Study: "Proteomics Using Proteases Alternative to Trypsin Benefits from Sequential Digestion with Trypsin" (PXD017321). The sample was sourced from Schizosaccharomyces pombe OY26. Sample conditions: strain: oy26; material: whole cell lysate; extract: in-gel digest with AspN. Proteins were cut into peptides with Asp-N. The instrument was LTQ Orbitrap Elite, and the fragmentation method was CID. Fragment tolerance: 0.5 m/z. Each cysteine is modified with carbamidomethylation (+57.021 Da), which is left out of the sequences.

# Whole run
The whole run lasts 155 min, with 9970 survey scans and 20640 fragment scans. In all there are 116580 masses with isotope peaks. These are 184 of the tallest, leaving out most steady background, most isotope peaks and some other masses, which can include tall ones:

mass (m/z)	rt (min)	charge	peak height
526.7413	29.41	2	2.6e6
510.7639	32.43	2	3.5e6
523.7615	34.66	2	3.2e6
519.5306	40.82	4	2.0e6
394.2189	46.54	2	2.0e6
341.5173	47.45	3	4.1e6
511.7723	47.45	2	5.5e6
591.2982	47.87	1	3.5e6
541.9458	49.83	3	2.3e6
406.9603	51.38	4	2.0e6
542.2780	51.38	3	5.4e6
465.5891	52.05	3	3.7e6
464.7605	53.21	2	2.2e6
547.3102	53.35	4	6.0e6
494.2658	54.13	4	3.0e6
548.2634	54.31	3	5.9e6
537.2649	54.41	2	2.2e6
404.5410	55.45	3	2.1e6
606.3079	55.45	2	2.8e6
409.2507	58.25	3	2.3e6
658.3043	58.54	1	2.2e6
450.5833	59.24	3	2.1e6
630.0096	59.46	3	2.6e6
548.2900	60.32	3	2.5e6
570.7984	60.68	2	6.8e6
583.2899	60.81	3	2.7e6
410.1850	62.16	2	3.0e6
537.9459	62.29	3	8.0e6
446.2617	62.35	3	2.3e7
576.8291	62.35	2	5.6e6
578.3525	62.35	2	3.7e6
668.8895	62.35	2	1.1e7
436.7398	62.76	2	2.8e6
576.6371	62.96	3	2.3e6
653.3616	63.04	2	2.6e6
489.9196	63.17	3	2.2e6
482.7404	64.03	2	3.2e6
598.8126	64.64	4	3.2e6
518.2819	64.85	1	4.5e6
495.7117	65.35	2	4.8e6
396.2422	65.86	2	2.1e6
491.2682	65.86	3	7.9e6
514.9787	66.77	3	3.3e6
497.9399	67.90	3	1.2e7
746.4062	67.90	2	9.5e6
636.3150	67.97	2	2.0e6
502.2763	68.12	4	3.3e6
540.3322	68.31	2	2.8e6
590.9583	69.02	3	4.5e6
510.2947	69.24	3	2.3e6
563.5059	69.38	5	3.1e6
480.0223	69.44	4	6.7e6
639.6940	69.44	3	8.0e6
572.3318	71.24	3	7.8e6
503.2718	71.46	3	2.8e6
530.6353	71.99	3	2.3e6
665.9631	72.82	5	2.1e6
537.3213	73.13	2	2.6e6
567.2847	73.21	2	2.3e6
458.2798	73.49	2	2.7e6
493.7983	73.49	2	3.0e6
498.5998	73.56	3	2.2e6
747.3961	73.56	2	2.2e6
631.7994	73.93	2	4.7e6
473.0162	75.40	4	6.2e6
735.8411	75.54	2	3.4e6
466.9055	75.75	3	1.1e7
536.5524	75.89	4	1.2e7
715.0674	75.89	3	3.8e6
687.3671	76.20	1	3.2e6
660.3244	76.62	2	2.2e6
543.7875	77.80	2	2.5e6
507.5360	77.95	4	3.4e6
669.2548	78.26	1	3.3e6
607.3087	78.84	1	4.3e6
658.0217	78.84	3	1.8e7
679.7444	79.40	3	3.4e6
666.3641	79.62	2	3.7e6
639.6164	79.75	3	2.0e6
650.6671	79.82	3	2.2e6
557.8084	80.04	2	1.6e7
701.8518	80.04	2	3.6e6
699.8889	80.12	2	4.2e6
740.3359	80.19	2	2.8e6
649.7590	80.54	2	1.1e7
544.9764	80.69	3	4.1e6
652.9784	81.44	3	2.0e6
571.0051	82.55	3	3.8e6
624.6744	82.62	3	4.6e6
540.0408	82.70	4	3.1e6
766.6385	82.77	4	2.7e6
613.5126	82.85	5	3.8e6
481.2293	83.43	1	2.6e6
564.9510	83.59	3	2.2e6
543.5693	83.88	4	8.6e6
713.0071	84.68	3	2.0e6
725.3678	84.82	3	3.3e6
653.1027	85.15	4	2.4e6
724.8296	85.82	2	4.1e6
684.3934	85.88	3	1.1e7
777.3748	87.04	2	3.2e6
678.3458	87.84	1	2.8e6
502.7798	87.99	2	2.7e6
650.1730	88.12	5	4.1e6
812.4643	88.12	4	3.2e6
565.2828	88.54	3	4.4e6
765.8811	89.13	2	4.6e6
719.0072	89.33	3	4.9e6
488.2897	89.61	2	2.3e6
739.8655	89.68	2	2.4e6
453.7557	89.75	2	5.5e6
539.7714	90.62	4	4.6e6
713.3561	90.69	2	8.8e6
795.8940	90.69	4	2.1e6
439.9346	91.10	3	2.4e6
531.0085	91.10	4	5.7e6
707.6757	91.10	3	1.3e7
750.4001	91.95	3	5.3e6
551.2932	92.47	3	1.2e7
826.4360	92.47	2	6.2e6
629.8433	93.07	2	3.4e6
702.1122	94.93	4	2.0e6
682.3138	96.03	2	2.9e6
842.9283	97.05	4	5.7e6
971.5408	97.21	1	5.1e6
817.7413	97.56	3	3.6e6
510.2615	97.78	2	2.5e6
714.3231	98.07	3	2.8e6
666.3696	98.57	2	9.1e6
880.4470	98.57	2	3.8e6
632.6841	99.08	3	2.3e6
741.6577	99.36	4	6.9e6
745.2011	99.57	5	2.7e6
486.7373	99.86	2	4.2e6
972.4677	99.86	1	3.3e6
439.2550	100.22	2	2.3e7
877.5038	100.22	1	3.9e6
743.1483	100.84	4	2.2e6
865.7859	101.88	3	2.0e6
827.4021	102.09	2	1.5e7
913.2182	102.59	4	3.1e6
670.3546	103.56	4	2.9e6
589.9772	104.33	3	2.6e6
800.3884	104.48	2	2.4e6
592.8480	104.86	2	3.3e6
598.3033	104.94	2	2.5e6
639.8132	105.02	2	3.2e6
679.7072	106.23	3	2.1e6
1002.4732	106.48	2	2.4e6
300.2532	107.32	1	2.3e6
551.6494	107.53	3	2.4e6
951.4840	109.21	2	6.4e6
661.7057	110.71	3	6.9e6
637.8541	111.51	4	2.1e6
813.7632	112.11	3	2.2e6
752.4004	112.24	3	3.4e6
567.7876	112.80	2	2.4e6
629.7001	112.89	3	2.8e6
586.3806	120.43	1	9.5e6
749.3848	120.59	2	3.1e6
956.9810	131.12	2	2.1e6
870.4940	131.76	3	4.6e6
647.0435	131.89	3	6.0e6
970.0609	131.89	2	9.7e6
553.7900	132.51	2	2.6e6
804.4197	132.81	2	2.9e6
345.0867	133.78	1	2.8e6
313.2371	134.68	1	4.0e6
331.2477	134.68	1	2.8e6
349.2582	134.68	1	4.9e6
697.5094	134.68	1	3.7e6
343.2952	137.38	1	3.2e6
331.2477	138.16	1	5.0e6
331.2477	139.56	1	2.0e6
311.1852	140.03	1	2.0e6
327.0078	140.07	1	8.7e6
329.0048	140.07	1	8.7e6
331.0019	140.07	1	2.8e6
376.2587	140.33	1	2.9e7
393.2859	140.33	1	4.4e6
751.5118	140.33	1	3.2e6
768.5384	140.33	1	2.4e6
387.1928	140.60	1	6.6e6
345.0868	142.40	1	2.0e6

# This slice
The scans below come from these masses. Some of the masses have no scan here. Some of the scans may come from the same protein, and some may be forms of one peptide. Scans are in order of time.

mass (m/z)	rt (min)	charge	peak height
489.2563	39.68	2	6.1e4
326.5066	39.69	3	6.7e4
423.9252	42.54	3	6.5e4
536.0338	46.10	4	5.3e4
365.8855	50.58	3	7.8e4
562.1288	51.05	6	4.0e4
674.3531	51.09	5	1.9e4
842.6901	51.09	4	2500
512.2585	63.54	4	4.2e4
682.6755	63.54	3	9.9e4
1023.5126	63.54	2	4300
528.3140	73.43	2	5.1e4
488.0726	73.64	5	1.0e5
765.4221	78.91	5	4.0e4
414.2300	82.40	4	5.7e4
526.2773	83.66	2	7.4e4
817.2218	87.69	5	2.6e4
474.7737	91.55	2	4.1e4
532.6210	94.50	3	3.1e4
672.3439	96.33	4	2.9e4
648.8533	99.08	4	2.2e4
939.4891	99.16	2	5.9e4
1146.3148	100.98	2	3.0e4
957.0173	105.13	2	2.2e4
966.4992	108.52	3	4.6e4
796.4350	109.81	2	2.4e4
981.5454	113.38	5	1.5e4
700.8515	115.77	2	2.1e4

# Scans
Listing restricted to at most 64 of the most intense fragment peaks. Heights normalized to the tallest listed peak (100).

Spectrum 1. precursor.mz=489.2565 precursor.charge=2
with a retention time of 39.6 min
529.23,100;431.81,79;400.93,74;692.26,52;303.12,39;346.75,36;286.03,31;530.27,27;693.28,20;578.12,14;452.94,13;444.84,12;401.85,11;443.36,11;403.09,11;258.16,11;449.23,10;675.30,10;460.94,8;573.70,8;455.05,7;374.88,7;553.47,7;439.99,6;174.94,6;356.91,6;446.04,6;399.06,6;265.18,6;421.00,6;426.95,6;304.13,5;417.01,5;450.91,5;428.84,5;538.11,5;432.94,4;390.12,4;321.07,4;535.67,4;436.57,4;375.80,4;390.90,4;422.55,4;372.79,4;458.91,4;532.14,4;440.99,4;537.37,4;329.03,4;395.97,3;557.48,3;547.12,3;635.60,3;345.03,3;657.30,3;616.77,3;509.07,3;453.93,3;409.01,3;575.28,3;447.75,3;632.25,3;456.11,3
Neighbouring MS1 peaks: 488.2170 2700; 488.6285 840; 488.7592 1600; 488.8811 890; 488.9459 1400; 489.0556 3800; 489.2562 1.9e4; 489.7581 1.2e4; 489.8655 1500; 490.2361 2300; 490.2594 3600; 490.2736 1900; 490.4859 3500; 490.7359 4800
Fragment matches:
ion	m/z
y1	174.94
a3	258.16
b3	286.03
y2	303.12
y5++	346.75
y7++	431.81
b4	449.23
y4	529.23
y4 M+1	530.27
b6-H2O	657.30
b6	675.30
y5	692.26
y5 M+1	693.28
Rank 1: DGIYPEKR
Match confidence: 0.99
Protein: Probable phosphatase SPAC5H10.03 (SPAC5H10.03, Q09676)

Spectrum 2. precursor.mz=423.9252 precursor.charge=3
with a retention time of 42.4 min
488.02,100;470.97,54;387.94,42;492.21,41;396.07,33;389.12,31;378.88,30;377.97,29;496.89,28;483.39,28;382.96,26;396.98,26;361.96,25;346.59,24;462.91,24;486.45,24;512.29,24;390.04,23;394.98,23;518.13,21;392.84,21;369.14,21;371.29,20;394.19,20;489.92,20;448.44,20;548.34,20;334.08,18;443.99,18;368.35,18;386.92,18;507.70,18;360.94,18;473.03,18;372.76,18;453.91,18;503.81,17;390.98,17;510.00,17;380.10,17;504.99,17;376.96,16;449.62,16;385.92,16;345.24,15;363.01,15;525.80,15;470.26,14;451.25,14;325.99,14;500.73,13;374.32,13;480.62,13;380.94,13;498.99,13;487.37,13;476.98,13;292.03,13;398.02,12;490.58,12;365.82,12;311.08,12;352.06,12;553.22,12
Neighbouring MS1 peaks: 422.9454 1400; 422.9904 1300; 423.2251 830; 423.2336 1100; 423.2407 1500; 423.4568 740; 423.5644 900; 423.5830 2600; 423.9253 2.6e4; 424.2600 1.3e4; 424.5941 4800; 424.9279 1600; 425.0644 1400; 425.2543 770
Fragment matches: no ion series assigned
Rank 1: unassigned

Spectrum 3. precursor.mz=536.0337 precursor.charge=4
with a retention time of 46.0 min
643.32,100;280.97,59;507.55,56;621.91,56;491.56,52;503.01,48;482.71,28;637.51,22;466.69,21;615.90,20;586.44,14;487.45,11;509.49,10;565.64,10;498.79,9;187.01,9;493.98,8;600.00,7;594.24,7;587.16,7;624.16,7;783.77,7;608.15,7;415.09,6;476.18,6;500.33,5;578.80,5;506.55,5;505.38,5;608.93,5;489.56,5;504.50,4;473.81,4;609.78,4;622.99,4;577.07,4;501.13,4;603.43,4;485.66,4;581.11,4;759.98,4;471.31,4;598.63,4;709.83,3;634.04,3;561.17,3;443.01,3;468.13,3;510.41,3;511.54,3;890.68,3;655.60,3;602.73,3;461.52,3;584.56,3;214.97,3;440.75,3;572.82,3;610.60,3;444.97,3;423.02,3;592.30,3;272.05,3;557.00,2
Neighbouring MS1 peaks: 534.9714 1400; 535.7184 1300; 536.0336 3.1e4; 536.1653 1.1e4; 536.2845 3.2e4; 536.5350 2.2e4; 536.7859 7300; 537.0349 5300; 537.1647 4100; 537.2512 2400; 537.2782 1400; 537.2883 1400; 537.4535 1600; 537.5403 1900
Fragment matches:
ion	m/z
y5	476.18
b13++	643.32
Rank 1: DGGTKKVLVSPDSSFFVTLGS
Match confidence: 0.30
Alternatives: none of these, probability 0.70
Protein: Serine/threonine-protein kinase vps15 (vps15, O42900), if the peptide is right

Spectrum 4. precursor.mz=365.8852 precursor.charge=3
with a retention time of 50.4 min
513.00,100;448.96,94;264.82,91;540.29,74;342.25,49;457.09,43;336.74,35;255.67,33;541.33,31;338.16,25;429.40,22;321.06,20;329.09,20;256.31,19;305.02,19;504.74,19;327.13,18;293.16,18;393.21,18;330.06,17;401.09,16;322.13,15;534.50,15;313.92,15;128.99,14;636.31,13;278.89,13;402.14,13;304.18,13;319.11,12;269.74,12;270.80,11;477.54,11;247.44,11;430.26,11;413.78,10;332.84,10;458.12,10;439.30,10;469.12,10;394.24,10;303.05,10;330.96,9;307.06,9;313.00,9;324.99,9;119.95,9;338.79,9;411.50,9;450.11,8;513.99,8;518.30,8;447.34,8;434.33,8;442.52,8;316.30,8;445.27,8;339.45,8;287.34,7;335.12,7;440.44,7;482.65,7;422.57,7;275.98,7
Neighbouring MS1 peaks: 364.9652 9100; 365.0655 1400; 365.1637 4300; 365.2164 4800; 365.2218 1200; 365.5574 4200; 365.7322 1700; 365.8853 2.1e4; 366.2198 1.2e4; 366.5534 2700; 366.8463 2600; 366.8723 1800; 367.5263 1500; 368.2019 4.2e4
Fragment matches:
ion	m/z
imm. F	119.95
b5++	278.89
b7+++	287.34
y5++	327.13
y8+++	342.25
y3	393.21
y7++	448.96
y8++	513.00
y4	540.29
y4 M+1	541.33
Rank 1: AKRSIFRFA
Match confidence: 0.99
Protein: Secretory component protein psh3 (psh3, Q9Y876)

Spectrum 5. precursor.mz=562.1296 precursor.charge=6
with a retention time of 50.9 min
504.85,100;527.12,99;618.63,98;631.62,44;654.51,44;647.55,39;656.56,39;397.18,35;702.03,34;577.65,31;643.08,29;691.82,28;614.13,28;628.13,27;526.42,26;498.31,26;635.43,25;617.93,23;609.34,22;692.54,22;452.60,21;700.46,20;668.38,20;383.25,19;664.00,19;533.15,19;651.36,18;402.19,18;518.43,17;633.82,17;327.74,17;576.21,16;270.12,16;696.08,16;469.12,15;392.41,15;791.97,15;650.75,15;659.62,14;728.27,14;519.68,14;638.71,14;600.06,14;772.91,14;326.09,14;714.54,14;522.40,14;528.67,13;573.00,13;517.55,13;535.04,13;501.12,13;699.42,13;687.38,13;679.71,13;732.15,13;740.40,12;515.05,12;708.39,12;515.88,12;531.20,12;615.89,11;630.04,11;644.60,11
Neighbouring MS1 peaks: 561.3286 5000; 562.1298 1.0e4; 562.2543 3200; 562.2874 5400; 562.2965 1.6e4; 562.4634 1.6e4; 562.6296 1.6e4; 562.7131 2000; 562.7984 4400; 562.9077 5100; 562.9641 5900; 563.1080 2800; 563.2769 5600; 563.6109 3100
Fragment matches:
ion	m/z
y3	402.19
y15+++	577.65
y5	654.51
b6	699.42
b18+++ or y12++	702.03
Rank 1: TNNLKKTVYLIRHGQAQHNVGPDEDHNIR
Match confidence: 0.90
Protein: Probable phosphatase SPAC5H10.03 (SPAC5H10.03, Q09676)

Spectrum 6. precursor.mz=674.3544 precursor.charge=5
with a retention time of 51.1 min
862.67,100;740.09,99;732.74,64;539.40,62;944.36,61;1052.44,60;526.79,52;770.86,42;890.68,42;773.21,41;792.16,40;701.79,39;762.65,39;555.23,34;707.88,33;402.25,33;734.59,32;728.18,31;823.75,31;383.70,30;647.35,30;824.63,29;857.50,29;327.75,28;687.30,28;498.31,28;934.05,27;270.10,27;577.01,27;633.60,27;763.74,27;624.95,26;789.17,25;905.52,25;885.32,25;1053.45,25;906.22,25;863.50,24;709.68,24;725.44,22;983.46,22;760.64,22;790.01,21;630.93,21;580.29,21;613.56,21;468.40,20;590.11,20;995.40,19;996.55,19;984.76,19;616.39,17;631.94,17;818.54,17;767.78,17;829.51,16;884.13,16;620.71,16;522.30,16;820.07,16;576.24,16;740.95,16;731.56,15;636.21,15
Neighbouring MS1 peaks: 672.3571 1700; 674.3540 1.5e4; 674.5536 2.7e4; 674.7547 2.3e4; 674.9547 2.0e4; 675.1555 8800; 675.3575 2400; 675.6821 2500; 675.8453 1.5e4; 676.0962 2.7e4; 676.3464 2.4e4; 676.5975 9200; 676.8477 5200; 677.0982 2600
Fragment matches:
ion	m/z
y2-H2O or y4++	270.10
y5++	327.75
y3	402.25
y8++	498.31
y4-NH3	522.30
y9++	526.79
y4	539.40
b16+++	613.56
b18+++ or y12++	701.79
b19+++	740.09
b14++	820.07
y21+++	823.75
b23+++	862.67
b15++	884.13
y23+++	890.68
b17++	983.46
y8	995.40
y9	1052.44
y9 M+1	1053.45
Rank 1: TNNLKKTVYLIRHGQAQHNVGPDEDHNIR
Match confidence: 0.99
Protein: Probable phosphatase SPAC5H10.03 (SPAC5H10.03, Q09676)

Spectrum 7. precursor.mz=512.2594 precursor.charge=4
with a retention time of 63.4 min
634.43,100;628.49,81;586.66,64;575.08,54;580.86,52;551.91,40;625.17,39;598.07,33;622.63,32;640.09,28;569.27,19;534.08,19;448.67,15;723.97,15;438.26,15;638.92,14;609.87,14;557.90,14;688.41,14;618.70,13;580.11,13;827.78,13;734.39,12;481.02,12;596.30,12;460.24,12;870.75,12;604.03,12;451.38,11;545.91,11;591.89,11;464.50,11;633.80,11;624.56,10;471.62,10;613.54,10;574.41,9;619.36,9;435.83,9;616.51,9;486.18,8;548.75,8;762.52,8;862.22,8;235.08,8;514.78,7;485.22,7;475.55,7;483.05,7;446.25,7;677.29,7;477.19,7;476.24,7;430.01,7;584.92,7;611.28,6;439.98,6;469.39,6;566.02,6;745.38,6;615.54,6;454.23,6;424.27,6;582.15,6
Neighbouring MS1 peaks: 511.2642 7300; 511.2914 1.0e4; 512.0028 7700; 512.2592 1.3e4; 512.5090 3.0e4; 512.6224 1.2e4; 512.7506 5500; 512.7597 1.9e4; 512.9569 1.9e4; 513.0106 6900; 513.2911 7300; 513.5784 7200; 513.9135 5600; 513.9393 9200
Fragment matches:
ion	m/z
b7++	438.26
b13+++	551.91
b14+++	580.86
y9++	586.66
b15+++	634.43
b14++	870.75
Rank 1: DKLNKLYPKYNFQSCQ
Match confidence: 0.30
Alternatives: none of these, probability 0.70
Protein: Probable phosphatase SPAC5H10.03 (SPAC5H10.03, Q09676), if the peptide is right

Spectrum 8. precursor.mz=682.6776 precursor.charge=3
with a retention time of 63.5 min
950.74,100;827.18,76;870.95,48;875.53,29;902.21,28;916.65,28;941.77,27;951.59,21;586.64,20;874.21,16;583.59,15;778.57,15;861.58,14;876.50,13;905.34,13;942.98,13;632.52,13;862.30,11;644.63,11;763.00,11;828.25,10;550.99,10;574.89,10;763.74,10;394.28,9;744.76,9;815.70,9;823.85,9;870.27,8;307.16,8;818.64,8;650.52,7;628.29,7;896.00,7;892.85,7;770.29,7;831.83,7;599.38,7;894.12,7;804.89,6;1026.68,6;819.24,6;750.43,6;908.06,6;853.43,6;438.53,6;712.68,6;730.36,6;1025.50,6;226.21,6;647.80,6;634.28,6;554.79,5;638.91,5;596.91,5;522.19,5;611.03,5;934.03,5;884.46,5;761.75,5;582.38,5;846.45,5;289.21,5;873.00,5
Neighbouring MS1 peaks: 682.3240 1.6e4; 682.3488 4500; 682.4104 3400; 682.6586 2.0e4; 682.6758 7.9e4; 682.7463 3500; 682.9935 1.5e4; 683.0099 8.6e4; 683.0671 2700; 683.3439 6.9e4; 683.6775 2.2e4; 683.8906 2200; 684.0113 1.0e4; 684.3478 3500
Fragment matches:
ion	m/z
b2-H2O	226.21
y2	307.16
y3	394.28
y4	522.19
b9++	550.99
b5-NH3	582.38
y9++	586.64
b5	599.38
b10++	632.52
y15+++	644.63
b12++	763.00
b13++	827.18
b14-H2O++	861.58
b14++	870.95
b7	875.53
b7 M+1	876.50
y14++	902.21
b15++	950.74
Rank 1: DKLNKLYPKYNFQSCQ
Match confidence: 0.99
Protein: Probable phosphatase SPAC5H10.03 (SPAC5H10.03, Q09676)

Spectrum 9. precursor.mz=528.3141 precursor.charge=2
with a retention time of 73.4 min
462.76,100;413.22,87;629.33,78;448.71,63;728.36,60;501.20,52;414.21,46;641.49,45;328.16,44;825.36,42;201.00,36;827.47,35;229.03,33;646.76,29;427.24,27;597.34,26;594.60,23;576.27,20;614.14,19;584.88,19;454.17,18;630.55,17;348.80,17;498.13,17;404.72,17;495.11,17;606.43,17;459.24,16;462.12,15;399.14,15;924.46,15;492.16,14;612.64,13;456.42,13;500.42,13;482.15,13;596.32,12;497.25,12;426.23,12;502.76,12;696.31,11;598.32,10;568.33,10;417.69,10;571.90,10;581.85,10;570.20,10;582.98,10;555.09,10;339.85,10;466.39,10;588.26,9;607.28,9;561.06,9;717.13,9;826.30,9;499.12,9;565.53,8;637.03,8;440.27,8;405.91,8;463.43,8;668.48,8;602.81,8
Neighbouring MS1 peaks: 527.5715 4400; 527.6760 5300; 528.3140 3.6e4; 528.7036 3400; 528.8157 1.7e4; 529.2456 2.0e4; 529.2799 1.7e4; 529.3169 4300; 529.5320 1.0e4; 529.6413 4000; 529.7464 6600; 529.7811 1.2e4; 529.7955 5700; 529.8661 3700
Fragment matches:
ion	m/z
a2	201.00
b2	229.03
b3	328.16
b7++	413.22
b4	427.24
b8++	462.76
y4	501.20
y5	629.33
y6	728.36
b7	825.36
b7 M+1	826.30
y7	827.47
b8	924.46
Rank 1: DIVVQNRVL
Match confidence: 0.99
Protein: Uncharacterized protein C962.01 (SPCC962.01, O14065)

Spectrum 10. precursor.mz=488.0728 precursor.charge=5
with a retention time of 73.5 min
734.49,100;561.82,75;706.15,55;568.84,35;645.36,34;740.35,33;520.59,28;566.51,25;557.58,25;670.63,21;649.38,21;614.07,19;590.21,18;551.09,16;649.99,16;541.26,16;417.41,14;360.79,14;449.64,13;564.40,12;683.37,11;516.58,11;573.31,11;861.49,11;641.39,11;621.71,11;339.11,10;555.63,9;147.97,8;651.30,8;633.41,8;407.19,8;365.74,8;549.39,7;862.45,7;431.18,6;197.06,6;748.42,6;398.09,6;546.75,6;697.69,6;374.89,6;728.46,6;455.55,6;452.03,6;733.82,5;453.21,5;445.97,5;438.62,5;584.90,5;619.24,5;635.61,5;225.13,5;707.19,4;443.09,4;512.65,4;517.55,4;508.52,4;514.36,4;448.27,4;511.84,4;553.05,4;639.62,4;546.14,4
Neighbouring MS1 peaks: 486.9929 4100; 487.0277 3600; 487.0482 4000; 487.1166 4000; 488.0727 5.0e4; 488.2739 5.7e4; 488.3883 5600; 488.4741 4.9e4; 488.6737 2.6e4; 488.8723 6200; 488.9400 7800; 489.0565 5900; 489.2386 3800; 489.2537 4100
Fragment matches: no ion series assigned
Rank 1: unidentified

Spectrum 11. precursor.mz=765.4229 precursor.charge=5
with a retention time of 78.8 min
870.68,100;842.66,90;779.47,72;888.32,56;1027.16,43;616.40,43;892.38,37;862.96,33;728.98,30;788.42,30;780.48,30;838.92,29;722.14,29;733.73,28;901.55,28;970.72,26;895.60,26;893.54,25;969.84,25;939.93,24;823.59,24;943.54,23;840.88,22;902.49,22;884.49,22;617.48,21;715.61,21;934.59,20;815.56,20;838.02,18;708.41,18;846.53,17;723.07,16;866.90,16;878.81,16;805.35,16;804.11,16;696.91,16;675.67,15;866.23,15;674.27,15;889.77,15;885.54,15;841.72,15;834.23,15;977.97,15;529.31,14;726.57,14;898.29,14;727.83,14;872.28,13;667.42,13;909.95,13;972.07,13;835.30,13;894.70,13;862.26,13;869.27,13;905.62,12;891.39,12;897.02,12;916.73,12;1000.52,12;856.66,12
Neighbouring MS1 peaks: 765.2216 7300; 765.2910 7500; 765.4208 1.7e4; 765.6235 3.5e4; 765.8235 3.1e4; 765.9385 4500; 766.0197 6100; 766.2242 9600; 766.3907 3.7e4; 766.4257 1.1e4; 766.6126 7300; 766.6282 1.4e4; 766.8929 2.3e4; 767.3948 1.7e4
Fragment matches:
ion	m/z
y5	529.31
y6	616.40
y6 M+1	617.48
b6	674.27
y7	779.47
y7 M+1	780.48
y15++	888.32
y8	892.38
y8 M+1	893.54
Rank 1: DTKISELKEKIQTQQNYEVERQKLIYSGRILA with an M+1 precursor
Match confidence: 0.85
Alternatives: none of these, probability 0.15
Protein: UV excision repair protein rhp23 (rhp23, O74803)

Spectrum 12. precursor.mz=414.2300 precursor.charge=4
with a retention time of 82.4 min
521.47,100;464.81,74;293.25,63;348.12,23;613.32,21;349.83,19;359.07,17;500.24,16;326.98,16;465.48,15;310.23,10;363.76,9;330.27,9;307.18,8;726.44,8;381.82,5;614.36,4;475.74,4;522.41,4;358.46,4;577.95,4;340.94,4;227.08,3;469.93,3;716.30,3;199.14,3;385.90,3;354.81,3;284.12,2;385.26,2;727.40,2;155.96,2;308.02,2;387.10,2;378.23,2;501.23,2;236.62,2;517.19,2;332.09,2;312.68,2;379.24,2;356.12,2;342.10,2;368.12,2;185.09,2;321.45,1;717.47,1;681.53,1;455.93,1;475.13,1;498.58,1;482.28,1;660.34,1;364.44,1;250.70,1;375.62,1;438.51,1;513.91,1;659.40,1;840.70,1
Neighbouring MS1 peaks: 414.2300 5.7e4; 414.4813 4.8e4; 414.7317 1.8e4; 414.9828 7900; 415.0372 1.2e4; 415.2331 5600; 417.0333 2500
Fragment matches:
ion	m/z
b2-NH3	227.08
y3	310.23
b10+++	348.12
b10++	521.47
y6	613.32
y6 M+1	614.36
Rank 1: DKLLTAVRSGVGFGFS
Match confidence: 0.75
Alternatives: none of these, probability 0.25
Protein: Probable E3 ubiquitin protein ligase C167.07c (SPAC167.07c, Q1K9C4), if the peptide is right

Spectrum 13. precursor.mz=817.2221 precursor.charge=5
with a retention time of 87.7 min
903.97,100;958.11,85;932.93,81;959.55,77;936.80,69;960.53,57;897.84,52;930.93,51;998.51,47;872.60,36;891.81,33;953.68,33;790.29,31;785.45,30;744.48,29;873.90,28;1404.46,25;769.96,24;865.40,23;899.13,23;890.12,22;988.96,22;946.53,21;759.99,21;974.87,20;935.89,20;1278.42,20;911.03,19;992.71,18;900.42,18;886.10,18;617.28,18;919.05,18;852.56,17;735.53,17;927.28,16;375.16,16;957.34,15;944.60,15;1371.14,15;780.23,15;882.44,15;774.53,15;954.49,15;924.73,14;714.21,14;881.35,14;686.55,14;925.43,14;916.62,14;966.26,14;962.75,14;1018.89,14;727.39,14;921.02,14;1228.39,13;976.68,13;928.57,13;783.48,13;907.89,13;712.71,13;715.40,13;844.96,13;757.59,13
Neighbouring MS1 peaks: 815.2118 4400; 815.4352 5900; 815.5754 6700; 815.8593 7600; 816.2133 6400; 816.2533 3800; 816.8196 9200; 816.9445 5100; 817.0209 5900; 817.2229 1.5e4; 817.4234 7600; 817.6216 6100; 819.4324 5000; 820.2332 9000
Fragment matches: no ion series assigned
Rank 1: no confident match

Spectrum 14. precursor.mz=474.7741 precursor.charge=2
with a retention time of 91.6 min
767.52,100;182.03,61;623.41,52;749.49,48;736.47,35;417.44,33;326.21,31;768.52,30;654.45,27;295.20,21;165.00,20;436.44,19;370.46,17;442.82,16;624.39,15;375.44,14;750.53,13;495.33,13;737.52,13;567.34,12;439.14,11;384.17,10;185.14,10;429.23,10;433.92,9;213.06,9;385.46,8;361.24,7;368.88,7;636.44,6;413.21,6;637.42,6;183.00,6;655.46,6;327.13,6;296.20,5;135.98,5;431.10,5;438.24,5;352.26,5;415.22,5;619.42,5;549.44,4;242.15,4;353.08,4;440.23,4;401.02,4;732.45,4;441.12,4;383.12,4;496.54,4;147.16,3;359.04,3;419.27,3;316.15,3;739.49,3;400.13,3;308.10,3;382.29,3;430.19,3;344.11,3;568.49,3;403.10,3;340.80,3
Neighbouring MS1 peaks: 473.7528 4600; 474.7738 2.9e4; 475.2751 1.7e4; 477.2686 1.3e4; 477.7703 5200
Fragment matches:
ion	m/z
y1	182.03
a2	185.14
b2	213.06
y2	295.20
b3-H2O	308.10
b3	326.21
y3	382.29
y7++	417.44
y4	495.33
b5-H2O	549.44
b5	567.34
b5 M+1	568.49
y5	623.41
y5 M+1	624.39
b6-H2O	636.44
b6	654.45
b6 M+1	655.46
y6	736.47
y6 M+1	737.52
a7	739.49
b7-H2O	749.49
b7-H2O M+1	750.53
b7	767.52
b7 M+1	768.52
Rank 1: DPLKLSLY
Match confidence: 0.99
Protein: Uncharacterized protein C962.01 (SPCC962.01, O14065)

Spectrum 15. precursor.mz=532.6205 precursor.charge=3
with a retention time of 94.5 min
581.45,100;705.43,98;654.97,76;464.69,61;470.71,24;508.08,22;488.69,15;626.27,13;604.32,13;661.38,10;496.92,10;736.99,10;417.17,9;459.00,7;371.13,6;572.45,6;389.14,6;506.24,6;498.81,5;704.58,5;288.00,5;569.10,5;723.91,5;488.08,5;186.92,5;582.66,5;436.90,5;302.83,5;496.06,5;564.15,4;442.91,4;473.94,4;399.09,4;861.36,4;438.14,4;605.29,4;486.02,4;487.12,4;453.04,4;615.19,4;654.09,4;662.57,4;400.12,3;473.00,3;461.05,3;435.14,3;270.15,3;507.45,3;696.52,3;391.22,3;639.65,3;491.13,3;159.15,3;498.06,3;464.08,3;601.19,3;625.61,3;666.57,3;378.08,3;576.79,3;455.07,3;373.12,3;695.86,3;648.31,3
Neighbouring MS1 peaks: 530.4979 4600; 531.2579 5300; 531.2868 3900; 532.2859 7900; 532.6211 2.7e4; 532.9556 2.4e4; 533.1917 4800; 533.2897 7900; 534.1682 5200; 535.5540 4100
Fragment matches:
ion	m/z
b2	186.92
b3	288.00
b4-H2O	417.17
b4	435.14
y12-H2O+++	464.69
y12+++	470.71
b9++	496.92
y9++	508.08
y10++	581.45
y5	604.32
y5 M+1	605.29
y11++	654.97
b6-H2O	661.38
b6-H2O M+1	662.57
y12++	705.43
Rank 1: DATFFPSLLPKKTM
Match confidence: 0.99
Protein: Uncharacterized protein C962.01 (SPCC962.01, O14065)

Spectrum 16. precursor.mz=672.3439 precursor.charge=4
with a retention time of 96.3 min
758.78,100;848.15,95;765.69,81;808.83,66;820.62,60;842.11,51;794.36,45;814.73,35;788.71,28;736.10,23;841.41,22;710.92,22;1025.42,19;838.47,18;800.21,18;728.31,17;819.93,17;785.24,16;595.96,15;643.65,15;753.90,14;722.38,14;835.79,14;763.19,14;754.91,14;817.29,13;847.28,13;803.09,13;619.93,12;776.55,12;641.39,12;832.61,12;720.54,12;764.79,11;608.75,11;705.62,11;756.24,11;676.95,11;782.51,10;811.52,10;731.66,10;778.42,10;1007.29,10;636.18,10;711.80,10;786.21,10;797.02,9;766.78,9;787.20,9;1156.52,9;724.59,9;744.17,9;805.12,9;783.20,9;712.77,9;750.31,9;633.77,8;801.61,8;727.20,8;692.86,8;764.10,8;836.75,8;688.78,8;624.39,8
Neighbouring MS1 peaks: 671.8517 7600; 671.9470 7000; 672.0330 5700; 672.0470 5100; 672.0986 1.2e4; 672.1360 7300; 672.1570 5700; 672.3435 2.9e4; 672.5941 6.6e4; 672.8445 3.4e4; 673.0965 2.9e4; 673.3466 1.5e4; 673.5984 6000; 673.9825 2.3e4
Fragment matches:
ion	m/z
b6	641.39
y11++	724.59
b7	756.24
b13++	758.78
y6	783.20
b20+++	794.36
Rank 1: DIGLELDKLNKLYPKYNFQSCQ
Match confidence: 0.99
Protein: Probable phosphatase SPAC5H10.03 (SPAC5H10.03, Q09676)

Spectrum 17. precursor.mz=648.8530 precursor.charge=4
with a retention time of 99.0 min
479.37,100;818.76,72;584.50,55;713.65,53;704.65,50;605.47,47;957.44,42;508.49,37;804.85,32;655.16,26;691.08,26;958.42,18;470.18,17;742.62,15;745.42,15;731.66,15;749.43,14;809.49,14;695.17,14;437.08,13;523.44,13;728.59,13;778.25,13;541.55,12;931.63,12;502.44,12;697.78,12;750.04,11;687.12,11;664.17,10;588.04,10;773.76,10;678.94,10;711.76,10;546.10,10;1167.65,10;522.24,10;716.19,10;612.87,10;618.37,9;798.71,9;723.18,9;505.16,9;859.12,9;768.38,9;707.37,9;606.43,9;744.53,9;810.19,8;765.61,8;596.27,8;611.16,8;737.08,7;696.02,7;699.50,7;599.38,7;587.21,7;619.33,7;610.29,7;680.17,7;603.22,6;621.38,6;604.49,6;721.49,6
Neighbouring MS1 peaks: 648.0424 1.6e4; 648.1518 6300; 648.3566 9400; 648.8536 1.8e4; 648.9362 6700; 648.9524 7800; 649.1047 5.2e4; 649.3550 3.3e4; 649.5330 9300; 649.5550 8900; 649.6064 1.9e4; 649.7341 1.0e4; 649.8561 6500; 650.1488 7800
Fragment matches:
ion	m/z
y8++	479.37
y4	505.16
b15+++	508.49
y10++	584.50
y5	618.37
b13++	664.17
b14-H2O++	704.65
b14++	713.65
b23+++	804.85
b16++	818.76
b18++	931.63
y8	957.44
y8 M+1	958.42
y10	1167.65
Rank 1: DVKSPEKAIATVSVPLPELLHEGY
Match confidence: 0.90
Protein: Uncharacterized protein C962.01 (SPCC962.01, O14065)

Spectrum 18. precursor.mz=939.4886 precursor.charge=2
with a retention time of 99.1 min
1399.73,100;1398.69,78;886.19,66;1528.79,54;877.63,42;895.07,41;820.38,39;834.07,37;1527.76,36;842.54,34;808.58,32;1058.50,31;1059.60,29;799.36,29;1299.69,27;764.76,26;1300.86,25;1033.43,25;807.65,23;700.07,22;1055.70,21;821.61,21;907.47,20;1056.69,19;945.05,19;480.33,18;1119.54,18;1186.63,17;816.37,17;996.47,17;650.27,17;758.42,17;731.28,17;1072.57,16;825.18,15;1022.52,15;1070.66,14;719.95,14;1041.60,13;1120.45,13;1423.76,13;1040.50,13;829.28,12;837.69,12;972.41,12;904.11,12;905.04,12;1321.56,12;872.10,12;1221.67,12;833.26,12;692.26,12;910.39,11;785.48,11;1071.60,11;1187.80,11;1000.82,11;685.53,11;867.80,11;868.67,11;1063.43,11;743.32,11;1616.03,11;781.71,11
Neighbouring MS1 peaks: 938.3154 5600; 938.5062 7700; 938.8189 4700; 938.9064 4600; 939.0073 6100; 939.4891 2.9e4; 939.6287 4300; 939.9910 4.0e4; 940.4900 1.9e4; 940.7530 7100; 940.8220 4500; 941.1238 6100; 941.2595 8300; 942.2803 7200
Fragment matches:
ion	m/z
y7	692.26
a7	731.28
b8-NH3	799.36
b8	816.37
y8	820.38
b17++	895.07
b10-H2O	1040.50
b10	1058.50
y11	1119.54
y11 M+1	1120.45
b11	1186.63
b11 M+1	1187.80
b12	1299.69
b12 M+1	1300.86
y13	1321.56
b13	1398.69
b14	1527.76
Rank 1: DLVQTTTGELKLVESSSA
Match confidence: 0.99
Protein: Probable phosphatase SPAC5H10.03 (SPAC5H10.03, Q09676)

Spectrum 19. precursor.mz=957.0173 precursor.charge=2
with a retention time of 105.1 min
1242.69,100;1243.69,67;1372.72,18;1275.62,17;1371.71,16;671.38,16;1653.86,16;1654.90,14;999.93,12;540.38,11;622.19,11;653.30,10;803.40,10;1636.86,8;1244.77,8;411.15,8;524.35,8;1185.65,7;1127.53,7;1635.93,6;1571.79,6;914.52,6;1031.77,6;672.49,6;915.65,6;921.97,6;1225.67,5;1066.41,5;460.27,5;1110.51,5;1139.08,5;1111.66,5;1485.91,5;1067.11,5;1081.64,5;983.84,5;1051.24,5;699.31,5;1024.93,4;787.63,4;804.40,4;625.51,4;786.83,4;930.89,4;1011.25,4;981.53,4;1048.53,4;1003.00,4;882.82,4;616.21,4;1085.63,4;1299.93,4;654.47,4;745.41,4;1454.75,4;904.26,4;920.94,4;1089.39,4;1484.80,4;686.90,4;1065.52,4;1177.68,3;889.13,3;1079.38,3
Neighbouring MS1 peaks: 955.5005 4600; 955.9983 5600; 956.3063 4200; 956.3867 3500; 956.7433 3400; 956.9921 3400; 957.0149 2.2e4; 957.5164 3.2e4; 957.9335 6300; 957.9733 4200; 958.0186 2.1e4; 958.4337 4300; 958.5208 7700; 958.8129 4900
Fragment matches:
ion	m/z
b4-H2O	411.15
y4	460.27
b5-H2O	524.35
y11++	622.19
b6-H2O	653.30
b6-H2O M+1	654.47
b6	671.38
b6 M+1	672.49
y7	803.40
y7 M+1	804.40
y8-H2O	914.52
b9	981.53
b10	1110.51
y10-H2O	1127.53
y11-NH3	1225.67
y11	1242.69
y11 M+1	1243.69
y12	1371.71
y13	1484.80
y14	1571.79
b15-H2O	1635.93
b15-NH3	1636.86
b15	1653.86
b15 M+1	1654.90
Rank 1: DLLSLEPNVESQQSIKL
Match confidence: 0.99
Protein: Uncharacterized protein C962.01 (SPCC962.01, O14065)

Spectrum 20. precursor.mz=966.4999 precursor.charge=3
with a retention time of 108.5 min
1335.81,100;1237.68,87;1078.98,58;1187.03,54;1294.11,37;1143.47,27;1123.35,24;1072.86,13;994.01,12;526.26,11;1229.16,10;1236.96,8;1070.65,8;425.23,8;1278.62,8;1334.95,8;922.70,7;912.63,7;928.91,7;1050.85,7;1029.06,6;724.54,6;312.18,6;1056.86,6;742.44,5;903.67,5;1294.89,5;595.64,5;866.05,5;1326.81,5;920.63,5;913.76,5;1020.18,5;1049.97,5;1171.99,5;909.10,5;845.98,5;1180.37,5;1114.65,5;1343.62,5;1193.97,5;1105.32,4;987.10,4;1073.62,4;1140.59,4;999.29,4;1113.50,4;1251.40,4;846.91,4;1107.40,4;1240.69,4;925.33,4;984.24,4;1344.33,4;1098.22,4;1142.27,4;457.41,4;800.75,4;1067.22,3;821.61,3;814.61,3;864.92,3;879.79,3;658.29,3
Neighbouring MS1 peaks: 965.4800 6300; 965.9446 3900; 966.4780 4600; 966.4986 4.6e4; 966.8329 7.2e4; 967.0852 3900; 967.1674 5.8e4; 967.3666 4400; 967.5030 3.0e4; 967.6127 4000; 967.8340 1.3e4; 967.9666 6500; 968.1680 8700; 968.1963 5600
Fragment matches:
ion	m/z
b3	312.18
b4	425.23
b5	526.26
b7	742.44
y7	814.61
y17++	994.01
y19++	1078.98
y20++	1143.47
y21++	1187.03
y22++	1236.96
y23++	1294.11
Rank 1: DPVLTSEGIEQCEALAKELESKQIPI
Match confidence: 0.99
Protein: Probable phosphatase SPAC5H10.03 (SPAC5H10.03, Q09676)

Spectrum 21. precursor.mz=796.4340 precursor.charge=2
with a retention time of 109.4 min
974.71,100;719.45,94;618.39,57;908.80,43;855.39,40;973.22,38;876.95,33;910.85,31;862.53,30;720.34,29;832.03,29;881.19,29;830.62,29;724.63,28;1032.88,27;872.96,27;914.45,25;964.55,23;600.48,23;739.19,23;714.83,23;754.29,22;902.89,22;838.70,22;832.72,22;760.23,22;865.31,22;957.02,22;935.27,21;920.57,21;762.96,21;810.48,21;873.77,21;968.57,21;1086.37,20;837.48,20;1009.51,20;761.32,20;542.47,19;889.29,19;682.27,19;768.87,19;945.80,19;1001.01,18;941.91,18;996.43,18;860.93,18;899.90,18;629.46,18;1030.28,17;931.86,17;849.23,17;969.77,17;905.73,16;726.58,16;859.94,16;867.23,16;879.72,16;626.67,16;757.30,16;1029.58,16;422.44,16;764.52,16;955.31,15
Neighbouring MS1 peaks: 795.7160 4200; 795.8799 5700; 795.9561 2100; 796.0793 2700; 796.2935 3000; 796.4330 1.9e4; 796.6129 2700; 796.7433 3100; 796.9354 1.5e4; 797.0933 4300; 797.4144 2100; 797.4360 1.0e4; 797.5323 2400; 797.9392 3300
Fragment matches:
ion	m/z
y4	422.44
b5-H2O	542.47
y6-H2O	600.48
y6	618.39
b6-H2O	629.46
y7	719.45
y7 M+1	720.34
y14++	739.19
y8	832.72
y9	945.80
b9	974.71
y10	1032.88
Rank 1: DIMSLSLLTPVSSKT
Match confidence: 0.98
Protein: Probable E3 ubiquitin protein ligase C167.07c (SPAC167.07c, Q1K9C4)

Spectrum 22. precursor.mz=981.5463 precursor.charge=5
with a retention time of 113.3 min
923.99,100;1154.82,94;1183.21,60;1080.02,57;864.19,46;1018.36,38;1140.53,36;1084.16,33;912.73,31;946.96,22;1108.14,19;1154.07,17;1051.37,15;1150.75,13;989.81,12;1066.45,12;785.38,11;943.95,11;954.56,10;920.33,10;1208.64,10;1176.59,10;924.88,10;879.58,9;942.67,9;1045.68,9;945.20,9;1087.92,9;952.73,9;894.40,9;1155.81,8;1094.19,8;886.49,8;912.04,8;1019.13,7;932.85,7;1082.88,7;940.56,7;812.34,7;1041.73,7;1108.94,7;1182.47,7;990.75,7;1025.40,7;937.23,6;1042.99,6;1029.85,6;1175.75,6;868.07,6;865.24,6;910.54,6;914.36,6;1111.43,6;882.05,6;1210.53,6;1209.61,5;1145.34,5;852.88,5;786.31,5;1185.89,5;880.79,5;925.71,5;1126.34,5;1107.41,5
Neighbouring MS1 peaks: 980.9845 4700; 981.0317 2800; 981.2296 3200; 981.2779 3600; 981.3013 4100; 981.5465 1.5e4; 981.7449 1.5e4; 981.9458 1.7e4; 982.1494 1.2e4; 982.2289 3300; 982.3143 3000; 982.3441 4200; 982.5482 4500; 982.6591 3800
Fragment matches: no ion series assigned
Rank 1: unknown

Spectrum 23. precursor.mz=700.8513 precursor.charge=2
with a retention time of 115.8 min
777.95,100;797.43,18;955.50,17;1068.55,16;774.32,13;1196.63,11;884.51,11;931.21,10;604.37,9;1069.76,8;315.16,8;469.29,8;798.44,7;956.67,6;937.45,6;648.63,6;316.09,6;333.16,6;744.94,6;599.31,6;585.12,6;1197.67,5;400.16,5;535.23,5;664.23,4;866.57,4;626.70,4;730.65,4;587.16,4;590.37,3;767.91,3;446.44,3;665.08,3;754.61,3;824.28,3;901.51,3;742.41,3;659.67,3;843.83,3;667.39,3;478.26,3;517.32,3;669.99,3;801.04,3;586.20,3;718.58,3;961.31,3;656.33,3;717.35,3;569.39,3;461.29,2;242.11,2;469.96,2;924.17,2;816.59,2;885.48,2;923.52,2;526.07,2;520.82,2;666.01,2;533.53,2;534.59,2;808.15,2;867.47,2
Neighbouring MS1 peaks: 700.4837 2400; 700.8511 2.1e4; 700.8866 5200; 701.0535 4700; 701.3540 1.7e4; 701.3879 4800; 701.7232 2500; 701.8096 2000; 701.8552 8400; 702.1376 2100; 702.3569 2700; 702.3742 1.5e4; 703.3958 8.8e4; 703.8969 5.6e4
Fragment matches:
ion	m/z
y2-H2O	315.16
y2	333.16
b3	400.16
y4	517.32
y5	604.37
a6	656.33
b6-NH3	667.39
y6	717.35
b7	797.43
y7	816.59
b8	884.51
b8 M+1	885.48
b9-H2O	937.45
b9	955.50
b9 M+1	956.67
b10	1068.55
b11	1196.63
b11 M+1	1197.67
Rank 1: DHFANVLSALQW
Match confidence: 0.99
Protein: Uncharacterized protein C962.01 (SPCC962.01, O14065)

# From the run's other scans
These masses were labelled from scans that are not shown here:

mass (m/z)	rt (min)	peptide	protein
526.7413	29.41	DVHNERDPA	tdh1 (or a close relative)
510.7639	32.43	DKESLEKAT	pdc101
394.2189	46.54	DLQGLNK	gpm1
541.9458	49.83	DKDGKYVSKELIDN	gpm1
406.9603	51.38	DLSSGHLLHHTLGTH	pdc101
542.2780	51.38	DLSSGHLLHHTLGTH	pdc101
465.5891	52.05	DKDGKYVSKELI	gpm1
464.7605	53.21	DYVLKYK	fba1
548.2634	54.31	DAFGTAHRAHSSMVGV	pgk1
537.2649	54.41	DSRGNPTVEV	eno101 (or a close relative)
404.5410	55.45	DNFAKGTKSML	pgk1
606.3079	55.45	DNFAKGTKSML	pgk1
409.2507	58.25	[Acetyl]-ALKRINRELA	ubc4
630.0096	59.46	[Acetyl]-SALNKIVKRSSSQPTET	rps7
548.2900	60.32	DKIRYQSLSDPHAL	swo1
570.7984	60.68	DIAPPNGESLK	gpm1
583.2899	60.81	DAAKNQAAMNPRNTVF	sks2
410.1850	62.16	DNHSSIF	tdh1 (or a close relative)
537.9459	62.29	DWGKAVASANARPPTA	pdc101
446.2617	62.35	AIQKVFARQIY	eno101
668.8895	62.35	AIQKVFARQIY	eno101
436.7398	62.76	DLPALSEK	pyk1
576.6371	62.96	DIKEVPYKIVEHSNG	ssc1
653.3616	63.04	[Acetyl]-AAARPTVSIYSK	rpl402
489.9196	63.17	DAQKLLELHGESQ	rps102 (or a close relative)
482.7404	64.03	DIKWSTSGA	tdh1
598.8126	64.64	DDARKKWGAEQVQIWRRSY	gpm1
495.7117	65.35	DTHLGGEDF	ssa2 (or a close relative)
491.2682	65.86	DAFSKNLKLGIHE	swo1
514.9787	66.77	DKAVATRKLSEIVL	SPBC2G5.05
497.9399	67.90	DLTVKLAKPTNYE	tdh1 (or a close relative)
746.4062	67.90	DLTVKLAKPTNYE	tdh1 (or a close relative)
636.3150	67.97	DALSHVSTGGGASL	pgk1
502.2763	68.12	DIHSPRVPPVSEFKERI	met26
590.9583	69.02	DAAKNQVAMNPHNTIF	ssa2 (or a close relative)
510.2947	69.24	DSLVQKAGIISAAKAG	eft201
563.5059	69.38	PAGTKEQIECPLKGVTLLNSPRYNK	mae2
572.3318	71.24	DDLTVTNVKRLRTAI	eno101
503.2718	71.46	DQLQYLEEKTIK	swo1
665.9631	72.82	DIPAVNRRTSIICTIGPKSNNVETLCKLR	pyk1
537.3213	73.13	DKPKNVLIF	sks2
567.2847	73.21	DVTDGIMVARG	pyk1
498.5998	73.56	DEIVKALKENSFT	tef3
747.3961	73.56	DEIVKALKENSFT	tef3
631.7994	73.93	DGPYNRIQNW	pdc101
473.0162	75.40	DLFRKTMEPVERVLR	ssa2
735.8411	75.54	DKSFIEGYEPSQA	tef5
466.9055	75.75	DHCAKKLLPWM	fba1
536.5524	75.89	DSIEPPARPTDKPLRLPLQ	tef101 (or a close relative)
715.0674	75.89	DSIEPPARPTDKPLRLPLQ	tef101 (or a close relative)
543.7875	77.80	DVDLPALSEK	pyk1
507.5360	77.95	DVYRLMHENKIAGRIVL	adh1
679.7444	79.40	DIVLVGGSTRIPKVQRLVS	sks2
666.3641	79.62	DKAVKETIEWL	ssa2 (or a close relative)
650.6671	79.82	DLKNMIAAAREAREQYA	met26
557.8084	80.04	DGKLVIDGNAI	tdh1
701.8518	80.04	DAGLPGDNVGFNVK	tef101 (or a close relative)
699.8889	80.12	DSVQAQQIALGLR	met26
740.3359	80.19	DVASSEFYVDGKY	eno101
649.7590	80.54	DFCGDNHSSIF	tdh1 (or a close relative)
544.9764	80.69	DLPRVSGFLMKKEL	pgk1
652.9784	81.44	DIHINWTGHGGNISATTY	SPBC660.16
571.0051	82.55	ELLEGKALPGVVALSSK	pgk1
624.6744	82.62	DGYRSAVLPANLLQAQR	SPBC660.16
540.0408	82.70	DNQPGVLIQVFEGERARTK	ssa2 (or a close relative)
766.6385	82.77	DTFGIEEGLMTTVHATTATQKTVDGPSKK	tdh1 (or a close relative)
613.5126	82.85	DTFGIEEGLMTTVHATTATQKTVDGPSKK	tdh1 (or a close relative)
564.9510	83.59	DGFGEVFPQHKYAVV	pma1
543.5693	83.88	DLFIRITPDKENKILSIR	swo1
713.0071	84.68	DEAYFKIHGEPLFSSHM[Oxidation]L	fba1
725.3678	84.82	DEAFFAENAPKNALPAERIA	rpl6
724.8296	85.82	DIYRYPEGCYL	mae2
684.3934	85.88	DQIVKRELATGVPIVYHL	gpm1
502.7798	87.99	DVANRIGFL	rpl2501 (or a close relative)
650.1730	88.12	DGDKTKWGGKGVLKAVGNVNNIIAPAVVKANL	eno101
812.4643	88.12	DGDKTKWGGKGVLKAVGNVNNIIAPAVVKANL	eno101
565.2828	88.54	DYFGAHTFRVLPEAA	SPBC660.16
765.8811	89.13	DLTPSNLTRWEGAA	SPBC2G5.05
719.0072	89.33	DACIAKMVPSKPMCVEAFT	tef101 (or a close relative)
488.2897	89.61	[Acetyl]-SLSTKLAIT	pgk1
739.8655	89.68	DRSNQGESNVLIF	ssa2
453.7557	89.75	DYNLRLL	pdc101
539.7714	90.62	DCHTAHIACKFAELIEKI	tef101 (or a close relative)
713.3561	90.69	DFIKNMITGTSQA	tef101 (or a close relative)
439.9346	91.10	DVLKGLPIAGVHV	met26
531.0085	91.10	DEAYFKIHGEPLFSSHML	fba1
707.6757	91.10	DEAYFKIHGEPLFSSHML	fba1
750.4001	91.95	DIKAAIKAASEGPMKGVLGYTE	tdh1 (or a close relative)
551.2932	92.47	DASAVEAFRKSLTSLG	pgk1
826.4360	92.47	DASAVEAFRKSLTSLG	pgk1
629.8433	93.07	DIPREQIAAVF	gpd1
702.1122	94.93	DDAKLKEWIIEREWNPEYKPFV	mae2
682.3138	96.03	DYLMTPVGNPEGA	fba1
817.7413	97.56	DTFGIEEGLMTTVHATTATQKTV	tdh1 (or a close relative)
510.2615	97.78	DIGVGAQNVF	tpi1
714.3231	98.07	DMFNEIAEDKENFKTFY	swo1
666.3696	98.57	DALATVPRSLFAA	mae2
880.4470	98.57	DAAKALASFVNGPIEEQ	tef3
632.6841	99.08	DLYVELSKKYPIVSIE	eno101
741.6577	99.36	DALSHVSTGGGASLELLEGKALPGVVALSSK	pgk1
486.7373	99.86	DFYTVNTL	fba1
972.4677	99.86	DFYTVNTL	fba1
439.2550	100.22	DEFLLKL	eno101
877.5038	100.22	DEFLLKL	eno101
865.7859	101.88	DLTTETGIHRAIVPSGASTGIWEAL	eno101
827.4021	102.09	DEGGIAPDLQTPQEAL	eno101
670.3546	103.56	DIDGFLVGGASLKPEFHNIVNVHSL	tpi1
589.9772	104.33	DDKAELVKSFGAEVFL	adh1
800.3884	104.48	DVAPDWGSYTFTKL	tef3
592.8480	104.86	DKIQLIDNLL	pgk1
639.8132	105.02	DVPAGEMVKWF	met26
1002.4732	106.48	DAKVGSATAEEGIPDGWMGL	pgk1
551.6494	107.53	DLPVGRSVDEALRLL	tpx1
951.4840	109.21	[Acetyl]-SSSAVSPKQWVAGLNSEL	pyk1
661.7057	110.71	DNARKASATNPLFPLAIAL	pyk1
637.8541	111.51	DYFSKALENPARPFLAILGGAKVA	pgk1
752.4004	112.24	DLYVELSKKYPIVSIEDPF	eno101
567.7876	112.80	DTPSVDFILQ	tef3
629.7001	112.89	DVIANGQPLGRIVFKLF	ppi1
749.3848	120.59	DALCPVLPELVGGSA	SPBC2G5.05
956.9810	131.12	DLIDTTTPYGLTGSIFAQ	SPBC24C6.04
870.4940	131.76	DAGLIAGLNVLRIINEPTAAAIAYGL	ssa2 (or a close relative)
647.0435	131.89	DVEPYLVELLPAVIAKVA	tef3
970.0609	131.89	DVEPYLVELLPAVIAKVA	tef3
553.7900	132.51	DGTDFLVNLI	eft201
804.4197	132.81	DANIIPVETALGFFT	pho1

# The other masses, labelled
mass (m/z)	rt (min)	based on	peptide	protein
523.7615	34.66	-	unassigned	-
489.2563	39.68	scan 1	DGIYPEKR	SPAC5H10.03
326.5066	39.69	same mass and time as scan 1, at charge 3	DGIYPEKR	SPAC5H10.03
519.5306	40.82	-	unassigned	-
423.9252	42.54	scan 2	unassigned	-
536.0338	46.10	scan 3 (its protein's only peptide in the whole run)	DGGTKKVLVSPDSSFFVTLGS (only a guess)	vps15, if the peptide is right (rests on one peptide)
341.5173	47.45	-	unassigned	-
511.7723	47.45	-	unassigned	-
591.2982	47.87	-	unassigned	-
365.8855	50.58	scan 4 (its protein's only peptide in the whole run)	AKRSIFRFA	psh3 (rests on one peptide)
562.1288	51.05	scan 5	TNNLKKTVYLIRHGQAQHNVGPDEDHNIR	SPAC5H10.03
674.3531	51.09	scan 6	TNNLKKTVYLIRHGQAQHNVGPDEDHNIR	SPAC5H10.03
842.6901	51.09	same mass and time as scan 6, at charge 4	TNNLKKTVYLIRHGQAQHNVGPDEDHNIR	SPAC5H10.03
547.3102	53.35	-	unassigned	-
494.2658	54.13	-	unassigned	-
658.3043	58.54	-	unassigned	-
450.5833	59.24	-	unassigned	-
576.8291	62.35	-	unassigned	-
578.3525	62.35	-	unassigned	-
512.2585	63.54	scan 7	DKLNKLYPKYNFQSCQ (only a guess)	SPAC5H10.03, if the peptide is right
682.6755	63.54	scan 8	DKLNKLYPKYNFQSCQ	SPAC5H10.03
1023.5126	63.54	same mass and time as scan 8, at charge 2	DKLNKLYPKYNFQSCQ	SPAC5H10.03
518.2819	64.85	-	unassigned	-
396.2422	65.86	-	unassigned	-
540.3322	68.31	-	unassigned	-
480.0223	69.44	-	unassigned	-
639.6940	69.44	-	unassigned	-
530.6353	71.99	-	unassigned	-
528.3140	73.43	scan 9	DIVVQNRVL	SPCC962.01
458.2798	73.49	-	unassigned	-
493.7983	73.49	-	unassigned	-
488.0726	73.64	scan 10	unassigned	-
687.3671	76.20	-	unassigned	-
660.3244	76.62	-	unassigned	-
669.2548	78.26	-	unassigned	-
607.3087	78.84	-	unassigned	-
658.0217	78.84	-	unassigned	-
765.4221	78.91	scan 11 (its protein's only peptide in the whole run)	DTKISELKEKIQTQQNYEVERQKLIYSGRILA with an M+1 precursor	rhp23 (rests on one peptide)
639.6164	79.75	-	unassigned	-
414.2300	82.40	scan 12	DKLLTAVRSGVGFGFS (uncertain)	SPAC167.07c, if the peptide is right
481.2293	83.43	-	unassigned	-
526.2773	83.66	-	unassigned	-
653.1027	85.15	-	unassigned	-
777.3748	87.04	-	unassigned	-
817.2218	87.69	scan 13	unassigned	-
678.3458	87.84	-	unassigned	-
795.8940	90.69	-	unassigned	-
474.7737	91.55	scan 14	DPLKLSLY	SPCC962.01
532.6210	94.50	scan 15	DATFFPSLLPKKTM	SPCC962.01
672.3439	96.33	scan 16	DIGLELDKLNKLYPKYNFQSCQ	SPAC5H10.03
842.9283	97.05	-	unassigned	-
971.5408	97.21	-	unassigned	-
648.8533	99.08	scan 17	DVKSPEKAIATVSVPLPELLHEGY	SPCC962.01
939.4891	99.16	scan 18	DLVQTTTGELKLVESSSA	SPAC5H10.03
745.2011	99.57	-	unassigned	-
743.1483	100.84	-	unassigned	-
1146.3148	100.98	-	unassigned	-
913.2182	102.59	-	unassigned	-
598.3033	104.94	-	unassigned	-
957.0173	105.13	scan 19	DLLSLEPNVESQQSIKL	SPCC962.01
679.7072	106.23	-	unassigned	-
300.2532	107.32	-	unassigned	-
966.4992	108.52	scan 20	DPVLTSEGIEQCEALAKELESKQIPI	SPAC5H10.03
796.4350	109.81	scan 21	DIMSLSLLTPVSSKT	SPAC167.07c
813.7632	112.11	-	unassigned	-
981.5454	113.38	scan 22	unassigned	-
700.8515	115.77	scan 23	DHFANVLSALQW	SPCC962.01
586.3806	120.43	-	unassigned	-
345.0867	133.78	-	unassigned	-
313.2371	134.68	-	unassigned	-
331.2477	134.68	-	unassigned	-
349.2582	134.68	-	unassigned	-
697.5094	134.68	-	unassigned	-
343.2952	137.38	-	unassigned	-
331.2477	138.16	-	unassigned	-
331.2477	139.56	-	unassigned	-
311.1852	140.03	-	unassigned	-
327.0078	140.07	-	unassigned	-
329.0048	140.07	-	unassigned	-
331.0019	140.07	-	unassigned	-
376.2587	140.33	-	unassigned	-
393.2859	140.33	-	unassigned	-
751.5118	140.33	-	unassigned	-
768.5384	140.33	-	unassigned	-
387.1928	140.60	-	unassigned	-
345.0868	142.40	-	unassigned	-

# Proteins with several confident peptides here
- Scans 1, 5, 6, 8, 16, 18 and 20: 6 peptides of Probable phosphatase SPAC5H10.03 (SPAC5H10.03, Q09676). These scans cover residues 2-56, 104-133 and 202-219 of its 219 residues. Scan 7 may belong here too.
- Scans 9, 14, 15, 17, 19 and 23: 6 peptides of Uncharacterized protein C962.01 (SPCC962.01, O14065). These scans cover residues 168-179, 547-554, 599-612, 695-718, 1130-1138 and 1163-1179 of its 1429 residues.